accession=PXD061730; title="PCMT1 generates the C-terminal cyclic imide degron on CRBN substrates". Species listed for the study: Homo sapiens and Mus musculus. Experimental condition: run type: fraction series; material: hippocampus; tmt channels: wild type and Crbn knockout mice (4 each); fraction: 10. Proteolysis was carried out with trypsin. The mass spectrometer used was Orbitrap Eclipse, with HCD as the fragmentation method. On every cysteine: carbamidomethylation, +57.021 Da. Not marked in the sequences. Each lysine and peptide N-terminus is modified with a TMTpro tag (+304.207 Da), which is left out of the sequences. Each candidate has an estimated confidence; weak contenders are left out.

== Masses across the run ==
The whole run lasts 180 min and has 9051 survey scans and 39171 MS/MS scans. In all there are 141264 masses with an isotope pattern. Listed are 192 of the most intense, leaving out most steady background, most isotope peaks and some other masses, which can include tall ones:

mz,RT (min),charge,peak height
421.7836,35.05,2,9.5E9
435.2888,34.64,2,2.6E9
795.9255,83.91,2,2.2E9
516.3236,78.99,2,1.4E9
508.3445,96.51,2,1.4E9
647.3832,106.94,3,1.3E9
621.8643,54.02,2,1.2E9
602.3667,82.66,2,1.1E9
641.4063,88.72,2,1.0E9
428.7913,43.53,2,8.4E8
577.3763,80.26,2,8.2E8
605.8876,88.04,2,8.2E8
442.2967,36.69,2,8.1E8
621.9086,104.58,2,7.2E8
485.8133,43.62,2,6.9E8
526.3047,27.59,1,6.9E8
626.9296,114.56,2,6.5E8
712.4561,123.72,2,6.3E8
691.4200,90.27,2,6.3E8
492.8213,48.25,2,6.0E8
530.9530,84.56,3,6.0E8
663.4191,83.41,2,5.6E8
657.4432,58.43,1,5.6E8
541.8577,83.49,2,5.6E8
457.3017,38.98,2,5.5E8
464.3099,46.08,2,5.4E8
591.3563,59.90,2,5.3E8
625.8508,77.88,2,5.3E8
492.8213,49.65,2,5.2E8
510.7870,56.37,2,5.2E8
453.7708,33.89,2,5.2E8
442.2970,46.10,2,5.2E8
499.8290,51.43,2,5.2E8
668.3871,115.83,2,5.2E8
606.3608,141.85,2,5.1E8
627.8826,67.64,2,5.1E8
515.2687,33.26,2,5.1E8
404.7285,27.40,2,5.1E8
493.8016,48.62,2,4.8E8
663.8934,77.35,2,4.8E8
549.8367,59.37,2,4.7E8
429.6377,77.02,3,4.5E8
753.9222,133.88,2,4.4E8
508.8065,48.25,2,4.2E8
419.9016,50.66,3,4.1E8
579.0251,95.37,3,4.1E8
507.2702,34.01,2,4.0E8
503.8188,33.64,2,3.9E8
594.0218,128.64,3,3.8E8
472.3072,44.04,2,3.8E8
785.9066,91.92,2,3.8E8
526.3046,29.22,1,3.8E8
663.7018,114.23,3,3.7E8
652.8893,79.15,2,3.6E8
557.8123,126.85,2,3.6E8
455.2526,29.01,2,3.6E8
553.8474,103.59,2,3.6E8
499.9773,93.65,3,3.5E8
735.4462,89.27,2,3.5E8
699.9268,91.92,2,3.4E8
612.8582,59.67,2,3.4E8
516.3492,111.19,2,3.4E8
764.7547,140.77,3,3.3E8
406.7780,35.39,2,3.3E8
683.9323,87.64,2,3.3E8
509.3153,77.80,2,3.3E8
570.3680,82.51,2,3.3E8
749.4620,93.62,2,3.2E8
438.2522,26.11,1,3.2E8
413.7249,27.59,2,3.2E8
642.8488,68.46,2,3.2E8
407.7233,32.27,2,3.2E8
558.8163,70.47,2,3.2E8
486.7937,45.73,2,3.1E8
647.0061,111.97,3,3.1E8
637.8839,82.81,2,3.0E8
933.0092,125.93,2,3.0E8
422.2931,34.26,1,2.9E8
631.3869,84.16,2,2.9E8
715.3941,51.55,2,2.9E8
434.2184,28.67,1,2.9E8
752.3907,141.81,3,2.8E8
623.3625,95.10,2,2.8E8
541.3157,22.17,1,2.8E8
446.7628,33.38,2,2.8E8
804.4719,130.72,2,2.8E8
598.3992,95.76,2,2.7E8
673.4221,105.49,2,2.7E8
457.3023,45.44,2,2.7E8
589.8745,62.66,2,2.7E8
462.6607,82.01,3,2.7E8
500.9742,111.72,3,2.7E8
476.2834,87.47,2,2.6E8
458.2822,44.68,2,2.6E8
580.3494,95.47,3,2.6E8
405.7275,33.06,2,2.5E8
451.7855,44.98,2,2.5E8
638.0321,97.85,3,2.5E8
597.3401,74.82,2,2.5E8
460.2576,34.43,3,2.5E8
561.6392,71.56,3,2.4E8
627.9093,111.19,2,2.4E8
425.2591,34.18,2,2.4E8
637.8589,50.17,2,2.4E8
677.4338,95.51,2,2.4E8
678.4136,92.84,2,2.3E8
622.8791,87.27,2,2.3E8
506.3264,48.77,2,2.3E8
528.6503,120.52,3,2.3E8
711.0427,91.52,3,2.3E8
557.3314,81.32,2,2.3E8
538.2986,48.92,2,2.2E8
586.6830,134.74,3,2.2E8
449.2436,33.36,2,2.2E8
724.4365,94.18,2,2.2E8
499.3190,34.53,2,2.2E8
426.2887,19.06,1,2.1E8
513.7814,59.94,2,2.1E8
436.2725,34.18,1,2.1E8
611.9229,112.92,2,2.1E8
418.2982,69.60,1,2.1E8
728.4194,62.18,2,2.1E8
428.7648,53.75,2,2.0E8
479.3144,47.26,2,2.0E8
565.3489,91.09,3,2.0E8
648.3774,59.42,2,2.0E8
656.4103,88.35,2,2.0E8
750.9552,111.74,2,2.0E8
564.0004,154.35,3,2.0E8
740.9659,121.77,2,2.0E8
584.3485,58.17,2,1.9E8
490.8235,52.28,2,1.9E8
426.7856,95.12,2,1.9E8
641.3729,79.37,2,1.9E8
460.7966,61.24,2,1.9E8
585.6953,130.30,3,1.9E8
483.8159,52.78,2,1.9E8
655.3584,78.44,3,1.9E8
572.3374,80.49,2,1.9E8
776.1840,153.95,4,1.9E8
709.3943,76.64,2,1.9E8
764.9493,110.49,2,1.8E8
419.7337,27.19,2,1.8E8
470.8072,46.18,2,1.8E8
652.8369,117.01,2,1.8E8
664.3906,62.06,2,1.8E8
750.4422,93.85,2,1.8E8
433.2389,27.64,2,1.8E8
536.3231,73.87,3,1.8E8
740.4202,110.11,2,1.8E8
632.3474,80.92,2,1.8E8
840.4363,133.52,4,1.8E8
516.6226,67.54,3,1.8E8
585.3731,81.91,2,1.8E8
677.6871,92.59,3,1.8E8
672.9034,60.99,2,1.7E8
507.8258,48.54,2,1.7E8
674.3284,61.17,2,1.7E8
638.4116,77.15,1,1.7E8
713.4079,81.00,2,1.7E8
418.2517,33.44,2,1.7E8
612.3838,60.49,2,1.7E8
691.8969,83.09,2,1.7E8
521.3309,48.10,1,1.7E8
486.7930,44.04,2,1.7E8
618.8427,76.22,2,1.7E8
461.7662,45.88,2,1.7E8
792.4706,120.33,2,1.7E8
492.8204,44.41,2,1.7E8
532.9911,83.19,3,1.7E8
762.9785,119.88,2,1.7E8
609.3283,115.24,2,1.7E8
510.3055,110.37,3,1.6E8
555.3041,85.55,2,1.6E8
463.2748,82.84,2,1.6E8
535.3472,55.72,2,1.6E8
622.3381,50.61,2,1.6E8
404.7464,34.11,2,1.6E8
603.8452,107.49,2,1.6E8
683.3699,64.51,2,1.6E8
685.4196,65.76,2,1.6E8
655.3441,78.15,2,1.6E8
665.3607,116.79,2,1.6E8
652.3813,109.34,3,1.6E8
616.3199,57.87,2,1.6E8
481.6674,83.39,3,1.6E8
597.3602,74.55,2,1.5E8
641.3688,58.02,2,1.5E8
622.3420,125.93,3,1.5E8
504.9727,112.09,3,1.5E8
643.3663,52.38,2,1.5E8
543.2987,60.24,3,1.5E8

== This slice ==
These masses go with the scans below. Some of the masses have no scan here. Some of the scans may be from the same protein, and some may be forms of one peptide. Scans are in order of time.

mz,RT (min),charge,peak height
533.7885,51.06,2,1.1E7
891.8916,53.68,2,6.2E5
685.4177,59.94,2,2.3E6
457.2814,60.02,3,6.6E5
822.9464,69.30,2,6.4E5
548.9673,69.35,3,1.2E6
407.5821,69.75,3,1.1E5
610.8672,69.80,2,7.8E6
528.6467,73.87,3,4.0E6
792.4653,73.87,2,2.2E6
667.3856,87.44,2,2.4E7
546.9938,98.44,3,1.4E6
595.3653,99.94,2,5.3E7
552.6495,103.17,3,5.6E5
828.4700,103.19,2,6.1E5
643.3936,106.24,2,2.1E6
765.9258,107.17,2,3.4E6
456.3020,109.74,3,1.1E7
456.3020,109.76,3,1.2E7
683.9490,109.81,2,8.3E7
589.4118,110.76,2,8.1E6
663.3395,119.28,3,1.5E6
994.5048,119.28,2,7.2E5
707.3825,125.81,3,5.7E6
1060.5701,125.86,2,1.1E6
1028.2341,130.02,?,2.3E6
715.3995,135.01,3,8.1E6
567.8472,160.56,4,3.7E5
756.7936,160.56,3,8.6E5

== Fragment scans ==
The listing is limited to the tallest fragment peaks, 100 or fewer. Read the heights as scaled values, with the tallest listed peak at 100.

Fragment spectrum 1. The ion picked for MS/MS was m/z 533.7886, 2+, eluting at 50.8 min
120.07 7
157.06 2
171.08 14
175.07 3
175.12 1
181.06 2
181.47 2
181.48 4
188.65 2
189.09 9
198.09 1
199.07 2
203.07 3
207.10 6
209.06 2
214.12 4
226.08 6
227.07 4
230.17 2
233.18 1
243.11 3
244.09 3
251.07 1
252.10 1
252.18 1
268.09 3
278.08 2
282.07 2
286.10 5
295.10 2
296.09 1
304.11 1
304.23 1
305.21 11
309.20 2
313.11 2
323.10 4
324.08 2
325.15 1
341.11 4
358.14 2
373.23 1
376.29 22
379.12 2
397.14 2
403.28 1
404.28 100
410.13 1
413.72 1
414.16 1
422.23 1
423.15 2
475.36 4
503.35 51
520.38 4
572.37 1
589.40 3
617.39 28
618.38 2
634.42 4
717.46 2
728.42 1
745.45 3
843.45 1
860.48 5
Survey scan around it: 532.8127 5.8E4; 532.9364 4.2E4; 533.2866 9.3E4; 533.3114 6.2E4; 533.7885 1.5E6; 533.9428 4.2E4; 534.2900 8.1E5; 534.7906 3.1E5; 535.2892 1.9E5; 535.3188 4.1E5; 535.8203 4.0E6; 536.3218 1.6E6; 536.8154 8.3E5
Interpretation: VVNQDST
Certainty: high, 98%
Protein: Fibroblast growth factor 12 (Fgf12, P61329)
Peak annotations: 404.28: b1, 503.35: b2, 617.39: b3, 376.29: a1, 305.21: intact tag, 189.09: y2-H2O, 120.07: y1, 207.10: y2, 860.48: b5, 214.12: VN internal, 475.36: a2, 745.45: b4, 244.09: QD internal, 589.40: a3, 243.11: NQ internal, 203.07: DS internal, 175.07: DS-CO internal, 358.14: NQD internal, 717.46: a4, 304.11: y3-H2O, 843.45: b5-NH3, 728.42: b4-NH3

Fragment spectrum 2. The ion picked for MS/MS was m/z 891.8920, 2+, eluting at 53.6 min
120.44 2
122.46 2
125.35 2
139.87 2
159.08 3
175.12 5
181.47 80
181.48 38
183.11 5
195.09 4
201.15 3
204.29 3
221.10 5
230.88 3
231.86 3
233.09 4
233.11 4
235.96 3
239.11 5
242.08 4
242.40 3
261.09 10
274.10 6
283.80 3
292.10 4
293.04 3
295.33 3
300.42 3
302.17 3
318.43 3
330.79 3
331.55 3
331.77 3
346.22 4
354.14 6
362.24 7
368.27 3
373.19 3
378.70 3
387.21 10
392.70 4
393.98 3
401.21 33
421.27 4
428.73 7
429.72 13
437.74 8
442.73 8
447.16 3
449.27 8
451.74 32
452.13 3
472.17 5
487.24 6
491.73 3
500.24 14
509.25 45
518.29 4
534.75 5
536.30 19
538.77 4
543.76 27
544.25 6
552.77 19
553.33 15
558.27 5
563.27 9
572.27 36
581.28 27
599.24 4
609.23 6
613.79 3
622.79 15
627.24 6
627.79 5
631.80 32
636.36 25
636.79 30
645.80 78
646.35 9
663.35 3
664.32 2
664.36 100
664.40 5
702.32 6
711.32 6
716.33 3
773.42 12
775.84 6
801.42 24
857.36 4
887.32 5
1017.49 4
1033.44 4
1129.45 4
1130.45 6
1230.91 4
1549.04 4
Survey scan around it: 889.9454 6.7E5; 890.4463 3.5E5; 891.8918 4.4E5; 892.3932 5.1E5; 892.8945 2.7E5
Interpretation: GSSQHTDSGEMEVD
Certainty: high, 99%
Protein: Heat shock 70 kDa protein 4L (Hspa4l, P48722)
Peak annotations: 664.36: b4, 645.80: b10++, 509.25: b7++, 572.27: b9-H2O++, 636.79: b10-H2O++, 581.28: b9++, 543.76: b8-H2O++, 636.36: a4, 801.42: b5, 536.30: b3, 552.77: b8++, 500.24: b7-H2O++, 773.42: a5, 261.09: EM internal, 646.35: b4-H2O, 449.27: b2, 362.24: b1, 354.14: HTD internal, 702.32: b11-H2O++, 544.25: b8-NH3++, 711.32: b11++, 274.10: SGE internal, 775.84: b12++, 221.10: HT-H2O internal, 239.11: HT internal, 233.11: y2, 518.29: b3-H2O, 233.09: EM-CO internal, 1017.49: b7, 421.27: a2, 447.16: GEME internal

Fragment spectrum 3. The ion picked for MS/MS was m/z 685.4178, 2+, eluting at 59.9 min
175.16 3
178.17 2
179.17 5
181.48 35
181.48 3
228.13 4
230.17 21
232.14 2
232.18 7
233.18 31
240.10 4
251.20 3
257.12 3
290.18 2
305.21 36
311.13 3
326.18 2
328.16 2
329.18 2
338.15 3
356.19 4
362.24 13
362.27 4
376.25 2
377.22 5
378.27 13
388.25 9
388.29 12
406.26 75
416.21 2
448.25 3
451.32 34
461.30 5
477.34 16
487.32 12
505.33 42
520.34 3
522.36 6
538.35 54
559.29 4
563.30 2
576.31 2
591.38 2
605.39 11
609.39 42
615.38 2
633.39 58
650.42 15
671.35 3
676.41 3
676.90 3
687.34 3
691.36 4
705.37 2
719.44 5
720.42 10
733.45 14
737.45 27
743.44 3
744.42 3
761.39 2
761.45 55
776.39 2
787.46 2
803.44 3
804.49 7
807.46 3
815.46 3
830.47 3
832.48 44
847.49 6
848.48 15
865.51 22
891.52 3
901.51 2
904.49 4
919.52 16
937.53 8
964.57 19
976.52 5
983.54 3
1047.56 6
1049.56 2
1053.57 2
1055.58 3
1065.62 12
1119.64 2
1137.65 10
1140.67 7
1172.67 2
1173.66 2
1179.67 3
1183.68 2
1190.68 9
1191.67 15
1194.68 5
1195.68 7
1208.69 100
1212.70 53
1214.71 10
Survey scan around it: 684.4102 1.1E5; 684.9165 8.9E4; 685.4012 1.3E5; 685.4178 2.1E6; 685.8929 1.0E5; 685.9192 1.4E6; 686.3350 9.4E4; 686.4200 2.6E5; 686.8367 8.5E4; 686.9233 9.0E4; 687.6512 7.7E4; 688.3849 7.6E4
Interpretation: TVQQASK
Certainty: high, 99%
Protein: Latexin (Lxn, P70202)
Peak annotations: 406.26: b1, 633.39: b3, 761.45: b4, 538.35: y2, 832.48: b5, 609.39: y3, 505.33: b2, 305.21: intact tag, 451.32: y1, 737.45: y4, 865.51: y5, 964.57: y6, 919.52: b6, 477.34: a2, 848.48: y5-NH3, 733.45: a4, 378.27: a1, 487.32: b2-H2O, 605.39: a3, 720.42: y4-NH3, 804.49: a5, 847.49: y5-H2O, 719.44: y4-H2O, 228.13: VQ internal, 356.19: VQQ internal, 815.46: b5-NH3, 520.34: y2-H2O, 743.44: b4-H2O, 257.12: QQ internal, 891.52: a6, 744.42: b4-NH3, 676.41: precursor-H2O++, 676.90: precursor-NH3++, 328.16: QQA internal, 615.38: b3-H2O, 901.51: b6-H2O, 591.38: y3-H2O

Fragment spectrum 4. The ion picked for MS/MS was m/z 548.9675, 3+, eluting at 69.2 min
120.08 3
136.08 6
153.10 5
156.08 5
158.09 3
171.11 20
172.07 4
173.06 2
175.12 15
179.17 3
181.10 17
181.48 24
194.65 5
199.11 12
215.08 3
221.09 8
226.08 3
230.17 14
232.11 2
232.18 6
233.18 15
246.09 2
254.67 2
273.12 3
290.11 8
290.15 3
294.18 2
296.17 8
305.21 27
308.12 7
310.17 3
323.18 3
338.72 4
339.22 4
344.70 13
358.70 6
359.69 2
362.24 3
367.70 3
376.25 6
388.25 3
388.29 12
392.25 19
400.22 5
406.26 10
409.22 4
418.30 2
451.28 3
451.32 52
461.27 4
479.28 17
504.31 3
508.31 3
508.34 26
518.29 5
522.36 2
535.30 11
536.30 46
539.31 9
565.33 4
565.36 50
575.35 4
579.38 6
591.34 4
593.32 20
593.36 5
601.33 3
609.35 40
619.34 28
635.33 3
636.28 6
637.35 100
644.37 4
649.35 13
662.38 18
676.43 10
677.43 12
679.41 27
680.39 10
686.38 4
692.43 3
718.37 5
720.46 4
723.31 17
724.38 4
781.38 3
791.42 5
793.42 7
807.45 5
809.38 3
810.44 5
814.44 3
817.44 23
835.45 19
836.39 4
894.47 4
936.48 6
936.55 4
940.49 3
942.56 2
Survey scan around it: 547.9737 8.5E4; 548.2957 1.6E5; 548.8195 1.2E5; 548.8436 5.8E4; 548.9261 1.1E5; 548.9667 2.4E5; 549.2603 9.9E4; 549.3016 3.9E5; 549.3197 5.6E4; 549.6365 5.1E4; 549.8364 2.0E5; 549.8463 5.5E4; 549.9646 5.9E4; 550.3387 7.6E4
Interpretation: SSGTPTMNGGK
Certainty: high, 99%
Protein: Fibroblast growth factor 12 (Fgf12, P61329)
Peak annotations: 637.35: b4, 451.32: y1, 565.36: y3, 536.30: b3, 609.35: a4, 619.34: b4-H2O, 305.21: intact tag, 679.41: y4, 508.34: y2, 817.44: b6-H2O, 171.11: TP-CO internal, 392.25: b1, 835.45: b6, 662.38: y4-NH3, 181.10: TP-H2O internal, 479.28: b2, 199.11: TP internal, 793.42: y5-NH3, 807.45: a6, 518.29: b3-H2O, 810.44: y5, 894.47: y6-NH3, 461.27: b2-H2O, 172.07: NG internal, 451.28: a2, 508.31: a3, 246.09: MN internal, 254.67: y2++

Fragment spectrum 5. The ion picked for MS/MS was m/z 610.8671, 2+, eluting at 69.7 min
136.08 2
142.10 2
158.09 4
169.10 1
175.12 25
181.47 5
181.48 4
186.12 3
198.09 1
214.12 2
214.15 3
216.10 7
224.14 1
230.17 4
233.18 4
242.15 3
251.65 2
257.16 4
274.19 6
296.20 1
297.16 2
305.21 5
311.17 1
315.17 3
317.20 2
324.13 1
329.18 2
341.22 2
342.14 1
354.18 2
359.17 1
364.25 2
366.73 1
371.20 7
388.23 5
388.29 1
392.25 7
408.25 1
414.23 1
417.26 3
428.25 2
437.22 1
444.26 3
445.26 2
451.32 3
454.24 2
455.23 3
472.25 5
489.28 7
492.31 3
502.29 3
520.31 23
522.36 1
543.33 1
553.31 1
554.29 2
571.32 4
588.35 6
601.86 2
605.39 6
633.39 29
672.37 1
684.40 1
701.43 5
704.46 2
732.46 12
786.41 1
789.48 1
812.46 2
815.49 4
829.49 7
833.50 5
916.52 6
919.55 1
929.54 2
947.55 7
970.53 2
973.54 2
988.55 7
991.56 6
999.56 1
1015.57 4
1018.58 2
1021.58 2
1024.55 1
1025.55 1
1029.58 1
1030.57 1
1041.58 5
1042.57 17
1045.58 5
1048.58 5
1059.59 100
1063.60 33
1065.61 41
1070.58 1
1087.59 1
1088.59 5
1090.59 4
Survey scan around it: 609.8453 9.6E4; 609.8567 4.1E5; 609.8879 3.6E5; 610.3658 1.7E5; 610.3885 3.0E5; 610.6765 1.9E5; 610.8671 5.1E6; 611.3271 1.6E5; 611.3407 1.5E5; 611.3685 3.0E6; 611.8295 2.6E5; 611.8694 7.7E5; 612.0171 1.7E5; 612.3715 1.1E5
Interpretation: SQIVTNVR
Certainty: high, 99%
Protein: Heat shock 70 kDa protein 4L (Hspa4l, P48722)
Peak annotations: 633.39: b3, 175.12: y1, 520.31: b2, 732.46: b4, 371.20: y3-NH3, 392.25: b1, 489.28: y4, 947.55: b6, 829.49: y7, 274.19: y2, 588.35: y5, 605.39: a3, 701.43: y6, 388.23: y3, 472.25: y4-NH3, 833.50: b5, 305.21: intact tag, 257.16: y2-NH3, 158.09: y1-NH3, 571.32: y5-NH3, 815.49: b5-H2O, 315.17: VTN internal, 492.31: a2, 502.29: b2-H2O, 601.86: precursor-H2O++, 929.54: b6-H2O, 428.25: IVTN internal, 704.46: a4, 364.25: a1, 812.46: y7-NH3, 297.16: VTN-H2O internal, 341.22: QIV internal, 919.55: a6, 414.23: VTNV internal, 684.40: y6-NH3

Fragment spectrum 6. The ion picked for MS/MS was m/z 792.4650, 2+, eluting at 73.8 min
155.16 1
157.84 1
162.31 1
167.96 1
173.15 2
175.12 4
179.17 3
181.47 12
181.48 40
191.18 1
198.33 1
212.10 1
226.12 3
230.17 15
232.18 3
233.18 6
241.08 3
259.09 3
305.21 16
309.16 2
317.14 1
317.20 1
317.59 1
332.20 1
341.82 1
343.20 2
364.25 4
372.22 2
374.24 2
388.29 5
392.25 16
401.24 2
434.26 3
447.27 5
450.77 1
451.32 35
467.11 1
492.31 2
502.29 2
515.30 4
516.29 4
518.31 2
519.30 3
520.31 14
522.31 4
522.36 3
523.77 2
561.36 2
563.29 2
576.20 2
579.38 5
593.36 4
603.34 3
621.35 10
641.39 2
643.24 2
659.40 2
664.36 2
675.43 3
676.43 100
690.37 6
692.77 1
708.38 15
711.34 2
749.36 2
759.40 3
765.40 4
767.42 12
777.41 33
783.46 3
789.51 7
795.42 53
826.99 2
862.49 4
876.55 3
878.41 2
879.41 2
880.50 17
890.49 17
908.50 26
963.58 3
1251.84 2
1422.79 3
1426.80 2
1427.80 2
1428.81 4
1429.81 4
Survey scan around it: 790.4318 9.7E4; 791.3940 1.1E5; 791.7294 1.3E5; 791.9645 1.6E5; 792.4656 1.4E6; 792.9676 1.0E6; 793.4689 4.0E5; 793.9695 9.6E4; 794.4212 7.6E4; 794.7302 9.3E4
Interpretation: SQTSSIPQK
Certainty: high, 99%
Protein: Ubiquitin-associated protein 2-like (Ubap2l, Q80X50)
Peak annotations: 676.43: y3, 795.42: b5, 451.32: y1, 777.41: b5-H2O, 908.50: b6, 880.50: a6, 890.49: b6-H2O, 392.25: b1, 305.21: intact tag, 708.38: b4, 520.31: b2, 767.42: a5, 621.35: b3, 789.51: y4, 690.37: b4-H2O, 579.38: y2, 364.25: a1, 593.36: a3, 963.58: y6, 876.55: y5, 226.12: PQ internal, 603.34: b3-H2O, 783.46: precursor-H2O++, 659.40: y3-NH3, 492.31: a2, 502.29: b2-H2O, 561.36: y2-H2O, 317.14: QTS internal

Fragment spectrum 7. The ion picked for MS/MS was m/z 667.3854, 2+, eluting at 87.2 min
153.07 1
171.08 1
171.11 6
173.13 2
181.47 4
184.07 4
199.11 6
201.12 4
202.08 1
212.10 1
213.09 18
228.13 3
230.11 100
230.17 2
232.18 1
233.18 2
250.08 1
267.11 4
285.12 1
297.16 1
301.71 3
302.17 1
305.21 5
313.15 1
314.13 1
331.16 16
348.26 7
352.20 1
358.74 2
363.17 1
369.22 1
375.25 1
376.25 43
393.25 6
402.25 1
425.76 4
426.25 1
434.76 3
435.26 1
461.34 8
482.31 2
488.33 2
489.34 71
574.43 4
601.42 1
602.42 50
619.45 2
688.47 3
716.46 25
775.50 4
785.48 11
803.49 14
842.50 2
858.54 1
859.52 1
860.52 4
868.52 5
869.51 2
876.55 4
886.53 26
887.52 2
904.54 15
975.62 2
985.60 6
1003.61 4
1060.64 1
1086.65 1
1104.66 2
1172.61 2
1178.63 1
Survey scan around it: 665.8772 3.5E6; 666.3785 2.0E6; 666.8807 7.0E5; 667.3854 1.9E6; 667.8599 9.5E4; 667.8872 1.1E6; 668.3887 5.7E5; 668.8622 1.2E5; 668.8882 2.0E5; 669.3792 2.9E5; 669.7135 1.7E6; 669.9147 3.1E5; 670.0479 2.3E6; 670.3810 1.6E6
Interpretation: AIINSTVTPN
Certainty: high, 99%
Protein: Homer protein homolog 3 (Homer3, Q99JP6)
Peak annotations: 230.11: y2, 489.34: b2, 602.42: b3, 376.25: b1, 886.53: b6-H2O, 716.46: b4, 213.09: y2-NH3, 331.16: y3, 904.54: b6, 803.49: b5, 785.48: b5-H2O, 461.34: a2, 348.26: a1, 199.11: TP internal, 985.60: b7-H2O, 171.11: TP-CO internal, 305.21: intact tag, 201.12: TV internal, 876.55: a6, 1003.61: b7, 775.50: a5, 184.07: NS-H2O internal, 574.43: a3, 228.13: IN internal, 688.47: a4, 975.62: a7, 1104.66: b8, 887.52: b6-NH3, 173.13: TV-CO internal, 302.17: TVT internal, 314.13: y3-NH3, 1086.65: b8-H2O, 313.15: y3-H2O, 212.10: y2-H2O, 202.08: NS internal

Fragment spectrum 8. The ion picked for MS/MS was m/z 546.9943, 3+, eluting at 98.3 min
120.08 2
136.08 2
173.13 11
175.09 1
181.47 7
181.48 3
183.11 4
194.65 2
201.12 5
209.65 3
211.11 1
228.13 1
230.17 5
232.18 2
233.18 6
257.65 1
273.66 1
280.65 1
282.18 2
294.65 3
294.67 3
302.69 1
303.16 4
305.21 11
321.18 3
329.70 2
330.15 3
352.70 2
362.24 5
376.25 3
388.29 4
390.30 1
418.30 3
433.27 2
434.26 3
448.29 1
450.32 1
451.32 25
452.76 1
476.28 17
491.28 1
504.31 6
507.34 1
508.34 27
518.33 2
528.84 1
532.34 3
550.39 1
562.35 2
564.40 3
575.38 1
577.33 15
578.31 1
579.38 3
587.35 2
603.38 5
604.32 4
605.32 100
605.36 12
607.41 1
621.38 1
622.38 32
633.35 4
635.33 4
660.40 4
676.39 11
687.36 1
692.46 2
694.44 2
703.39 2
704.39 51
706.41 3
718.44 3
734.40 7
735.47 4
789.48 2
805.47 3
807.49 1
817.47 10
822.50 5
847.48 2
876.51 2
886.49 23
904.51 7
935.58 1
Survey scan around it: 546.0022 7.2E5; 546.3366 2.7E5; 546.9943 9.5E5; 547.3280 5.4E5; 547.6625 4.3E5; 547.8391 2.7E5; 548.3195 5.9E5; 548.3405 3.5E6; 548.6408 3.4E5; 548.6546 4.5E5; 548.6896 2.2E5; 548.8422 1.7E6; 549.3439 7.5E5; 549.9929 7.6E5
Interpretation: GNEVLSINGK
Certainty: high, 99%
Protein: Pro-interleukin-16 (Il16, O54824)
Peak annotations: 605.32: b3, 704.39: b4, 622.38: y3, 508.34: y2, 451.32: y1, 886.49: b6-H2O, 476.28: b2, 577.33: a3, 605.36: y3-NH3, 173.13: LS-CO internal, 676.39: a4, 305.21: intact tag, 817.47: b5, 904.51: b6, 822.50: y5, 201.12: LS internal, 362.24: b1, 735.47: y4, 183.11: LS-H2O internal, 718.44: y4-NH3, 805.47: y5-NH3, 876.51: a6, 789.48: a5, 228.13: IN internal, 448.29: a2, 935.58: y6, 687.36: b4-NH3

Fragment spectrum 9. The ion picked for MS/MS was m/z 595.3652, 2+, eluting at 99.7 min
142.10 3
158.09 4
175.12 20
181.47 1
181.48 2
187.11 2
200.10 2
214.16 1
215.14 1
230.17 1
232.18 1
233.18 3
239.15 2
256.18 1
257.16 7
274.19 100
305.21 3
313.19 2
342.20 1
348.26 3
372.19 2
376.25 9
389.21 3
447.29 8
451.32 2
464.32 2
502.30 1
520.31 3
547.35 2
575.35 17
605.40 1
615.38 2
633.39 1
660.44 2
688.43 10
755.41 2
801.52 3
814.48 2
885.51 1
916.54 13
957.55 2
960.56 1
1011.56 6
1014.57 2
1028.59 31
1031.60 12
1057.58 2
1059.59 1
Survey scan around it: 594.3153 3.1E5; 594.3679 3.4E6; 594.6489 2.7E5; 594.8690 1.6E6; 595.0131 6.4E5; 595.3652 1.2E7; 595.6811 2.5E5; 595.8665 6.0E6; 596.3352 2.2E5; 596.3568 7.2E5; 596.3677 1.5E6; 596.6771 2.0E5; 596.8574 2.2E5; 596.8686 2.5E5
Interpretation: AAQLLDVR
Certainty: high, 99%
Protein: Homer protein homolog 3 (Homer3, Q99JP6)
Peak annotations: 274.19: y2, 175.12: y1, 575.35: b3, 916.54: b6, 688.43: b4, 376.25: b1, 447.29: b2, 257.16: y2-NH3, 158.09: y1-NH3, 348.26: a1, 305.21: intact tag, 801.52: b5, 389.21: y3, 814.48: y7, 313.19: AQL internal, 200.10: AQ internal, 372.19: y3-NH3, 547.35: a3, 660.44: a4, 615.38: y5, 502.30: y4, 256.18: y2-H2O, 342.20: LLD internal

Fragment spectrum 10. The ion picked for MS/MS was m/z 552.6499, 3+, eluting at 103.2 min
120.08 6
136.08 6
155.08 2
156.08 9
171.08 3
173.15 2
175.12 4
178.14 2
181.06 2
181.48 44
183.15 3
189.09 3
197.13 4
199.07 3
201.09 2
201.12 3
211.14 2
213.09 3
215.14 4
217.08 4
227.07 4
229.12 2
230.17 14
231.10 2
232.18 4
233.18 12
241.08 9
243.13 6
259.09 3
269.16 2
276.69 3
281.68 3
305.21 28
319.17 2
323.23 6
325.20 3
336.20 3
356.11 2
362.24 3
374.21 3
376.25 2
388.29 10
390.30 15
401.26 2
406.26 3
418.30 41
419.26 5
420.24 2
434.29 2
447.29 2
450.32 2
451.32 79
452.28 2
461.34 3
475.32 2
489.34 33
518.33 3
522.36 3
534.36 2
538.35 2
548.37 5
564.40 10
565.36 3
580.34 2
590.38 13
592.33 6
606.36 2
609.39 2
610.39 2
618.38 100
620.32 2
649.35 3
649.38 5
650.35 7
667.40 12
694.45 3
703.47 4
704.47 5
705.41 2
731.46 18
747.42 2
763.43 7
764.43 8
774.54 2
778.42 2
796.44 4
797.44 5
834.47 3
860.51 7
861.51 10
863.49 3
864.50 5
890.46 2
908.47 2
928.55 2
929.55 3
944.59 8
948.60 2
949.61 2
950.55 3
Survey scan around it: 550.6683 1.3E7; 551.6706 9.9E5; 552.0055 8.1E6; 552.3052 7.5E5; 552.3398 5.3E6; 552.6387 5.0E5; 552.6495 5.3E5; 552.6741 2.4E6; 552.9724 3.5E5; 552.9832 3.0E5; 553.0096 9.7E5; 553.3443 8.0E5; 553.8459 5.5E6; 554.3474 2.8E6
Interpretation: IAEIEEDTK
Certainty: high, 99%
Protein: FERM and PDZ domain-containing protein 4 (Frmpd4, A2AFR3)
Peak annotations: 618.38: b3, 451.32: y1, 418.30: b1, 489.34: b2, 305.21: intact tag, 731.46: b4, 390.30: a1, 590.38: a3, 667.40: y3, 241.08: EE-H2O internal, 860.51: b5, 243.13: EI internal, 649.38: y3-H2O, 215.14: EI-CO internal, 796.44: y4, 703.47: a4, 217.08: DT internal, 199.07: DT-H2O internal, 259.09: EE internal, 325.20: y3-H2O++, 461.34: a2, 189.09: DT-CO internal, 276.69: y2++, 231.10: EE-CO internal, 778.42: y4-H2O, 201.09: AE internal, 534.36: y2-H2O, 434.29: y1-NH3

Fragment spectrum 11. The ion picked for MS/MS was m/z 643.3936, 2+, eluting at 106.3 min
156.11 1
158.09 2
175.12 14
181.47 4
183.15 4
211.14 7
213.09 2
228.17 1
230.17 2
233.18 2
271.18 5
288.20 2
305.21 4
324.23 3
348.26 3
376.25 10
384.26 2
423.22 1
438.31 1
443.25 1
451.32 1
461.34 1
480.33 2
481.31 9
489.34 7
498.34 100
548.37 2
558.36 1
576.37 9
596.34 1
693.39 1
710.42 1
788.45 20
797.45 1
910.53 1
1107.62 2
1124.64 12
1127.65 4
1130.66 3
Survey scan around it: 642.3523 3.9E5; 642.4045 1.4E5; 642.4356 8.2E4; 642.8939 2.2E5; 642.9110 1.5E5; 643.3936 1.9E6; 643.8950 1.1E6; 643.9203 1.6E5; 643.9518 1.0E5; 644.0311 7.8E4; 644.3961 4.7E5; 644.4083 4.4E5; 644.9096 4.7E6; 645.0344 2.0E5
Interpretation: ALSPDPLLR
Certainty: high, 99%
Protein: Pro-interleukin-16 (Il16, O54824)
Peak annotations: 498.34: y4, 788.45: b5, 175.12: y1, 376.25: b1, 481.31: y4-NH3, 576.37: b3, 211.14: PL internal, 489.34: b2, 271.18: y2-NH3, 183.15: PL-CO internal, 305.21: intact tag, 348.26: a1, 324.23: PLL internal, 213.09: PD internal, 548.37: a3, 158.09: y1-NH3, 288.20: y2, 480.33: y4-H2O, 384.26: y3-NH3, 710.42: y6, 558.36: b3-H2O, 423.22: PDPL internal, 910.53: y8, 693.39: y6-NH3, 461.34: a2, 596.34: y5-NH3, 797.45: y7

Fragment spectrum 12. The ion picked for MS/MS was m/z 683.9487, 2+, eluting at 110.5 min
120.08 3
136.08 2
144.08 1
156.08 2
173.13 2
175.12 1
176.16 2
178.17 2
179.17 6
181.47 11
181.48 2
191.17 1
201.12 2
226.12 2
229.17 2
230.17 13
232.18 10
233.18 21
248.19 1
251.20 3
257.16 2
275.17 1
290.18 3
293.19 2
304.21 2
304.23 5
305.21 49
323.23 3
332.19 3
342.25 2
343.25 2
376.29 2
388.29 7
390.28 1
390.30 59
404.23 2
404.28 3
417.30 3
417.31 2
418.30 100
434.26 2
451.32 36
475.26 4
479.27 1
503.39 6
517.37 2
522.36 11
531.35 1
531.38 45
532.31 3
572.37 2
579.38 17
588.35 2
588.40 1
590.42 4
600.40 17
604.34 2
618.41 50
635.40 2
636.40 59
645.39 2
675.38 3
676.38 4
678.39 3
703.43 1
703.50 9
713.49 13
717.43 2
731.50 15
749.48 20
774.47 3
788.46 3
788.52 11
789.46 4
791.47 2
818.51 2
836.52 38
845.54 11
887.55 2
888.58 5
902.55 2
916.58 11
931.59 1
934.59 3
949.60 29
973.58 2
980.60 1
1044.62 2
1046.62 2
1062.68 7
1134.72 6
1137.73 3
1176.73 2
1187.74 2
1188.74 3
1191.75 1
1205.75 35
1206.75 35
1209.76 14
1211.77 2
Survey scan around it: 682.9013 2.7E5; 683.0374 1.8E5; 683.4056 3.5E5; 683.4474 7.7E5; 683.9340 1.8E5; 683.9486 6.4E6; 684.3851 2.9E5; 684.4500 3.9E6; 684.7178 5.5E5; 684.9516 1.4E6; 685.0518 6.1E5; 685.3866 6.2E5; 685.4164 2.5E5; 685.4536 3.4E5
Interpretation: IISIGGAK
Certainty: fairly high, 95%
Protein: Homer protein homolog 3 (Homer3, Q99JP6) (or a close relative)
Peak annotations: 418.30: b1, 390.30: a1, 636.40: y4, 618.41: b3, 305.21: intact tag, 531.38: b2, 836.52: y6, 451.32: y1, 949.60: y7, 749.48: y5, 600.40: b3-H2O, 579.38: y3, 731.50: b4, 713.49: b4-H2O, 845.54: b6, 916.58: b7, 788.52: b5, 522.36: y2, 703.50: a4, 503.39: a2, 888.58: a7, 590.42: a3, 818.51: y6-H2O, 201.12: IS internal, 173.13: IS-CO internal, 931.59: y7-H2O

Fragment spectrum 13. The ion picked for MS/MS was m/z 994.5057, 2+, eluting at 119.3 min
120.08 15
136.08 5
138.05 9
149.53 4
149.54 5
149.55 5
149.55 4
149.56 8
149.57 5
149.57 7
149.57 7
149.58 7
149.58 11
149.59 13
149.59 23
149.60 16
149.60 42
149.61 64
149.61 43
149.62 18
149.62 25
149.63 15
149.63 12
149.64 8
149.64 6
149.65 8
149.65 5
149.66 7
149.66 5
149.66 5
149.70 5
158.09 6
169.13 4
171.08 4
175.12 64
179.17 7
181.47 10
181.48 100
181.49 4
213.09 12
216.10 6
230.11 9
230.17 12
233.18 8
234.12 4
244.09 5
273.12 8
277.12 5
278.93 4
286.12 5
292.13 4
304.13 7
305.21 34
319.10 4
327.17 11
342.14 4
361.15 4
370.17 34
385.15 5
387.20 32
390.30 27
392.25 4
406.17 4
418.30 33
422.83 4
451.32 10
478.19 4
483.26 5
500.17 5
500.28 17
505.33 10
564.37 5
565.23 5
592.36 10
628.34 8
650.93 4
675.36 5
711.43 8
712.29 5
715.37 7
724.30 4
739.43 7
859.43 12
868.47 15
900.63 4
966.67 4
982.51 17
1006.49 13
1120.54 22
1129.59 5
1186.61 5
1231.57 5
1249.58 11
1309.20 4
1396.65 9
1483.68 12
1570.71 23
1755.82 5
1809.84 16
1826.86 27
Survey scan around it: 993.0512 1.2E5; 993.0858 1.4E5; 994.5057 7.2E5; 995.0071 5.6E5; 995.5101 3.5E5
Interpretation: ISSFENFGSSQLPDR
Certainty: high, 99%
Protein: Pro-interleukin-16 (Il16, O54824)
Peak annotations: 175.12: y1, 305.21: intact tag, 370.17: y3-NH3, 418.30: b1, 387.20: y3, 390.30: a1, 1570.71: y14, 1120.54: y10, 982.51: b6, 500.28: y4, 120.08: imm. F, 868.47: b5, 1006.49: y9, 1483.68: y13, 859.43: y8, 1249.58: y11, 505.33: b2, 592.36: b3, 1396.65: y12, 628.34: y5, 273.12: y2-NH3, 711.43: a4, 739.43: b4, 715.37: y6, 158.09: y1-NH3, 1186.61: b8, 564.37: a3, 1231.57: y11-H2O, 483.26: y4-NH3, 1129.59: b7, 406.17: NFGS internal, 292.13: FGS internal, 478.19: SFEN internal

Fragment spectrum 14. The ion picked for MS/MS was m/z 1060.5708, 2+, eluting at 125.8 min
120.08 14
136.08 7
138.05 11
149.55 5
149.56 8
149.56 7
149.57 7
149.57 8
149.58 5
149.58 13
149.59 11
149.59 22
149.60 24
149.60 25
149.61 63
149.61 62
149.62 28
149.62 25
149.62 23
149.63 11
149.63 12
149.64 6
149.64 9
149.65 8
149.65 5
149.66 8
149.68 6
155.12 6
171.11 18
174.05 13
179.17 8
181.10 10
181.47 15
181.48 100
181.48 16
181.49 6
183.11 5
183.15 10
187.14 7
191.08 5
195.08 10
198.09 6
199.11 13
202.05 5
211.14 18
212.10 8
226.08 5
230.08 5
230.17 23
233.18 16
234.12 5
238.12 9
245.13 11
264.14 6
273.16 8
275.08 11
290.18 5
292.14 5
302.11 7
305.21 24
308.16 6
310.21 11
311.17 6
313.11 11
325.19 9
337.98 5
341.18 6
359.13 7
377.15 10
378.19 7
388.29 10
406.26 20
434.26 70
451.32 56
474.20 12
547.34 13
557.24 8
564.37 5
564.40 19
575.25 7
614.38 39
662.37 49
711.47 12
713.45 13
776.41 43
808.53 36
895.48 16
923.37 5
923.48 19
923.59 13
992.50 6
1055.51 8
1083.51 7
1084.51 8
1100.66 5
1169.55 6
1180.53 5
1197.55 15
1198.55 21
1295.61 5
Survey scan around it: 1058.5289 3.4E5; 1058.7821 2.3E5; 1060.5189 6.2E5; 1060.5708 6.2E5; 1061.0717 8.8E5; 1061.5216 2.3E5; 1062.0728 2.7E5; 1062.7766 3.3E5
Interpretation: ELDNFCNPIVYK
Certainty: high, 99%
Protein: Heat shock 70 kDa protein 4L (Hspa4l, P48722)
Peak annotations: 434.26: b1, 451.32: y1, 662.37: b3, 776.41: b4, 614.38: y2, 808.53: y4-H2O, 305.21: intact tag, 1198.55: b7 M+1, 406.26: a1, 923.48: b5, 895.48: a5, 1197.55: b7, 120.08: imm. F, 923.59: y5, 713.45: y3, 547.34: b2, 310.21: PIV internal, 377.15: DNF internal, 325.19: NPI internal, 1084.51: b6 M+1, 1055.51: a6, 136.08: imm. Y, 1083.51: b6, 1169.55: a7, 1180.53: b7-NH3

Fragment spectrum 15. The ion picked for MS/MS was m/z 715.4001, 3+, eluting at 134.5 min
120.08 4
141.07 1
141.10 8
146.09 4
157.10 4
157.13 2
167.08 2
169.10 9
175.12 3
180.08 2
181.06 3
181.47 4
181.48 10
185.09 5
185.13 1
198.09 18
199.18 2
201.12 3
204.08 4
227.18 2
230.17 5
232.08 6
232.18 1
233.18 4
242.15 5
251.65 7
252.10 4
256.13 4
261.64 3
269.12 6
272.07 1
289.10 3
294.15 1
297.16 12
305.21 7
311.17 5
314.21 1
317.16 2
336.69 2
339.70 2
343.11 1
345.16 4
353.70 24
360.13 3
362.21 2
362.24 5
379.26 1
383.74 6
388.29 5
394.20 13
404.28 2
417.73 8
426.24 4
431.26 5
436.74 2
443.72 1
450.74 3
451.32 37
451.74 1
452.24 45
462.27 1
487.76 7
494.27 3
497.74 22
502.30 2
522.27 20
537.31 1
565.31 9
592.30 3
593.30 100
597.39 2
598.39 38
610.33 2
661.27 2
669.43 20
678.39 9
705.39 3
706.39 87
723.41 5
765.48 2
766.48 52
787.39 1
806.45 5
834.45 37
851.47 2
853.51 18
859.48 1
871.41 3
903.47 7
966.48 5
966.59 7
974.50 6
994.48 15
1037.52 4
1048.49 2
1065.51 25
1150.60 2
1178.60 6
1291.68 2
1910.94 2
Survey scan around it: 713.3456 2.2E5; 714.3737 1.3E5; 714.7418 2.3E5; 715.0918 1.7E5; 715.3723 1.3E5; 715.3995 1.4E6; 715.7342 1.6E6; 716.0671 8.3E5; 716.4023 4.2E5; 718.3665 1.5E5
Interpretation: GCALQCAILSPAFK
Certainty: high, 99%
Protein: Heat shock 70 kDa protein 4L (Hspa4l, P48722) (or a close relative)
Peak annotations: 593.30: b3, 706.39: b4, 766.48: y4, 598.39: y2, 451.32: y1, 834.45: b5, 1065.51: b7, 669.43: y3, 522.27: b2, 853.51: y5, 994.48: b6, 169.10: PA internal, 678.39: a4, 565.31: a3, 141.10: PA-CO internal, 305.21: intact tag, 966.59: y6, 383.74: y4++, 232.08: CA internal, 1178.60: b8, 242.15: LQ internal, 362.24: b1, 806.45: a5, 185.09: SP internal, 966.48: a6, 120.08: imm. F, 345.16: CAL internal, 256.13: SPA internal, 204.08: CA-CO internal, 157.10: SP-CO internal, 1037.52: a7, 289.10: QC internal, 360.13: QCA internal, 201.12: LS internal, 494.27: a2, 199.18: IL-CO internal, 157.13: AL-CO internal, 227.18: IL internal, 1048.49: b7-NH3, 1150.60: a8, 167.08: SP-H2O internal, 1291.68: b9, 185.13: AL internal, 314.21: ILS internal

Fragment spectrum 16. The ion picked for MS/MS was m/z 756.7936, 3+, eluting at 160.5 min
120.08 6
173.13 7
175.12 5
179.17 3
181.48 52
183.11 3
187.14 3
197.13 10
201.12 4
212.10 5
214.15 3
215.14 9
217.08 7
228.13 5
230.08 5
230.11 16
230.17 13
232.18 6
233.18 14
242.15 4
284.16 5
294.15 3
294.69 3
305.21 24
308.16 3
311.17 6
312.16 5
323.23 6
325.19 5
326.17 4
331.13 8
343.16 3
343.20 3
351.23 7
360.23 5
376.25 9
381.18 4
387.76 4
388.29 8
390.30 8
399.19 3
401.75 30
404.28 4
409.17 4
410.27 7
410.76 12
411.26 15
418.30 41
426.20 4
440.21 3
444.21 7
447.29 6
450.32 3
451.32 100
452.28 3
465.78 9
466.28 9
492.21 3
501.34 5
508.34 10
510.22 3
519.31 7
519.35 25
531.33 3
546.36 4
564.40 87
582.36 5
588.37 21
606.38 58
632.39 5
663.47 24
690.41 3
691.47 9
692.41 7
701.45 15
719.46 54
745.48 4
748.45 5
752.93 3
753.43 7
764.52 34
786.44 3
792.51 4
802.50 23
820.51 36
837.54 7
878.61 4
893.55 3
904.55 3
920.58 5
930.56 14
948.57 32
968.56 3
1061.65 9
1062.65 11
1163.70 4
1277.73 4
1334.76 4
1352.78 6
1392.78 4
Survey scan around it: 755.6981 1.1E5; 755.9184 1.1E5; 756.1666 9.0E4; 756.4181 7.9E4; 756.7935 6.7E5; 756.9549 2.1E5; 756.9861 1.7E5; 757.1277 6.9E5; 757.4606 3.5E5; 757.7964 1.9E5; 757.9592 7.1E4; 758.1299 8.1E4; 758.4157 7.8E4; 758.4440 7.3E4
Interpretation: ITSLTQLTDNLTVLK
Certainty: high, 99%
Protein: E3 ubiquitin-protein ligase TRIM32 (Trim32, Q8CH72)
Peak annotations: 451.32: y1, 564.40: y2, 606.38: b3, 719.46: b4, 418.30: b1, 820.51: b5, 764.52: y4, 948.57: b6, 519.35: b2, 305.21: intact tag, 663.47: y3, 802.50: b5-H2O, 588.37: b3-H2O, 230.11: TQ internal, 701.45: b4-H2O, 930.56: b6-H2O, 1062.65: b7 M+1, 197.13: LT-H2O internal, 215.14: LT internal, 1061.65: b7, 691.47: a4, 390.30: a1, 331.13: TDN internal, 444.21: LTDN internal, 173.13: SL-CO internal, 217.08: TD internal, 212.10: TQ-H2O internal, 920.58: a6, 230.08: DN internal, 501.34: b2-H2O, 325.19: LTQ-H2O internal, 228.13: NL internal, 1277.73: b9, 201.12: SL internal, 792.51: a5, 242.15: QL internal, 214.15: QL-CO internal, 343.16: DNL internal, 343.20: LTQ internal, 183.11: SL-H2O internal, 187.14: LT-CO internal

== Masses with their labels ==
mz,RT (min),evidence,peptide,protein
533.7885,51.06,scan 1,VVNQDST,Fgf12
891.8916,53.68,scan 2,GSSQHTDSGEMEVD,Hspa4l
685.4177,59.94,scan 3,TVQQASK,Lxn
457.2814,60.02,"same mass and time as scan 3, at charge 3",TVQQASK,Lxn
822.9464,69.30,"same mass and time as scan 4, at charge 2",SSGTPTMNGGK,Fgf12
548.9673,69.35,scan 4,SSGTPTMNGGK,Fgf12
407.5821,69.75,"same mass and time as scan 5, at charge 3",SQIVTNVR,Hspa4l
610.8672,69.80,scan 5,SQIVTNVR,Hspa4l
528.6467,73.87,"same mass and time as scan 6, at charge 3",SQTSSIPQK,Ubap2l
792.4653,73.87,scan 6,SQTSSIPQK,Ubap2l
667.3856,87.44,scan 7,AIINSTVTPN,Homer3
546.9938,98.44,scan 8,GNEVLSINGK,Il16
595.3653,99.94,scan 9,AAQLLDVR,Homer3
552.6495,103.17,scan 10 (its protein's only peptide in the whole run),IAEIEEDTK,Frmpd4 (rests on one peptide)
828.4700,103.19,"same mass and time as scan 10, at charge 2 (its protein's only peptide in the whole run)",IAEIEEDTK,Frmpd4 (rests on one peptide)
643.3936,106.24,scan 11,ALSPDPLLR,Il16
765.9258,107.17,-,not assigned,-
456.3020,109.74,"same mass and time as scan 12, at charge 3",IISIGGAK,Homer3 (or a close relative)
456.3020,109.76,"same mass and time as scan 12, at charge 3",IISIGGAK,Homer3 (or a close relative)
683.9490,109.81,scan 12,IISIGGAK,Homer3 (or a close relative)
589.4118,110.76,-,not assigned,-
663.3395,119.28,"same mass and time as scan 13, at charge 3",ISSFENFGSSQLPDR,Il16
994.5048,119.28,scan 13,ISSFENFGSSQLPDR,Il16
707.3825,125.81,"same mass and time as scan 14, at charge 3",ELDNFCNPIVYK,Hspa4l
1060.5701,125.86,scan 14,ELDNFCNPIVYK,Hspa4l
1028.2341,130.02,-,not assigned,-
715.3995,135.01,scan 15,GCALQCAILSPAFK,Hspa4l (or a close relative)
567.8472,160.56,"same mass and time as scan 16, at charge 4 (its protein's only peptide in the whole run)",ITSLTQLTDNLTVLK,Trim32 (rests on one peptide)
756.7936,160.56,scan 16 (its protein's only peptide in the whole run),ITSLTQLTDNLTVLK,Trim32 (rests on one peptide)

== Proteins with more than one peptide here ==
- Scans 1 and 4: 2 peptides of Fibroblast growth factor 12 (Fgf12, P61329). These scans cover residues 226-243 of its 243 residues.
- Scans 2, 5, 14 and 15: 4 peptides of Heat shock 70 kDa protein 4L (Hspa4l, P48722). These scans cover residues 54-61, 375-388, 777-788 and 825-838 of its 838 residues. 1 of the peptides could also come from a close relative.
- Scans 7, 9 and 12: 3 peptides of Homer protein homolog 3 (Homer3, Q99JP6). These scans cover residues 50-67 and 330-337 of its 356 residues. 1 of the peptides could also come from a close relative.
- Scans 8, 11 and 13: 3 peptides of Pro-interleukin-16 (Il16, O54824). These scans cover residues 837-851, 928-936 and 1152-1161 of its 1322 residues.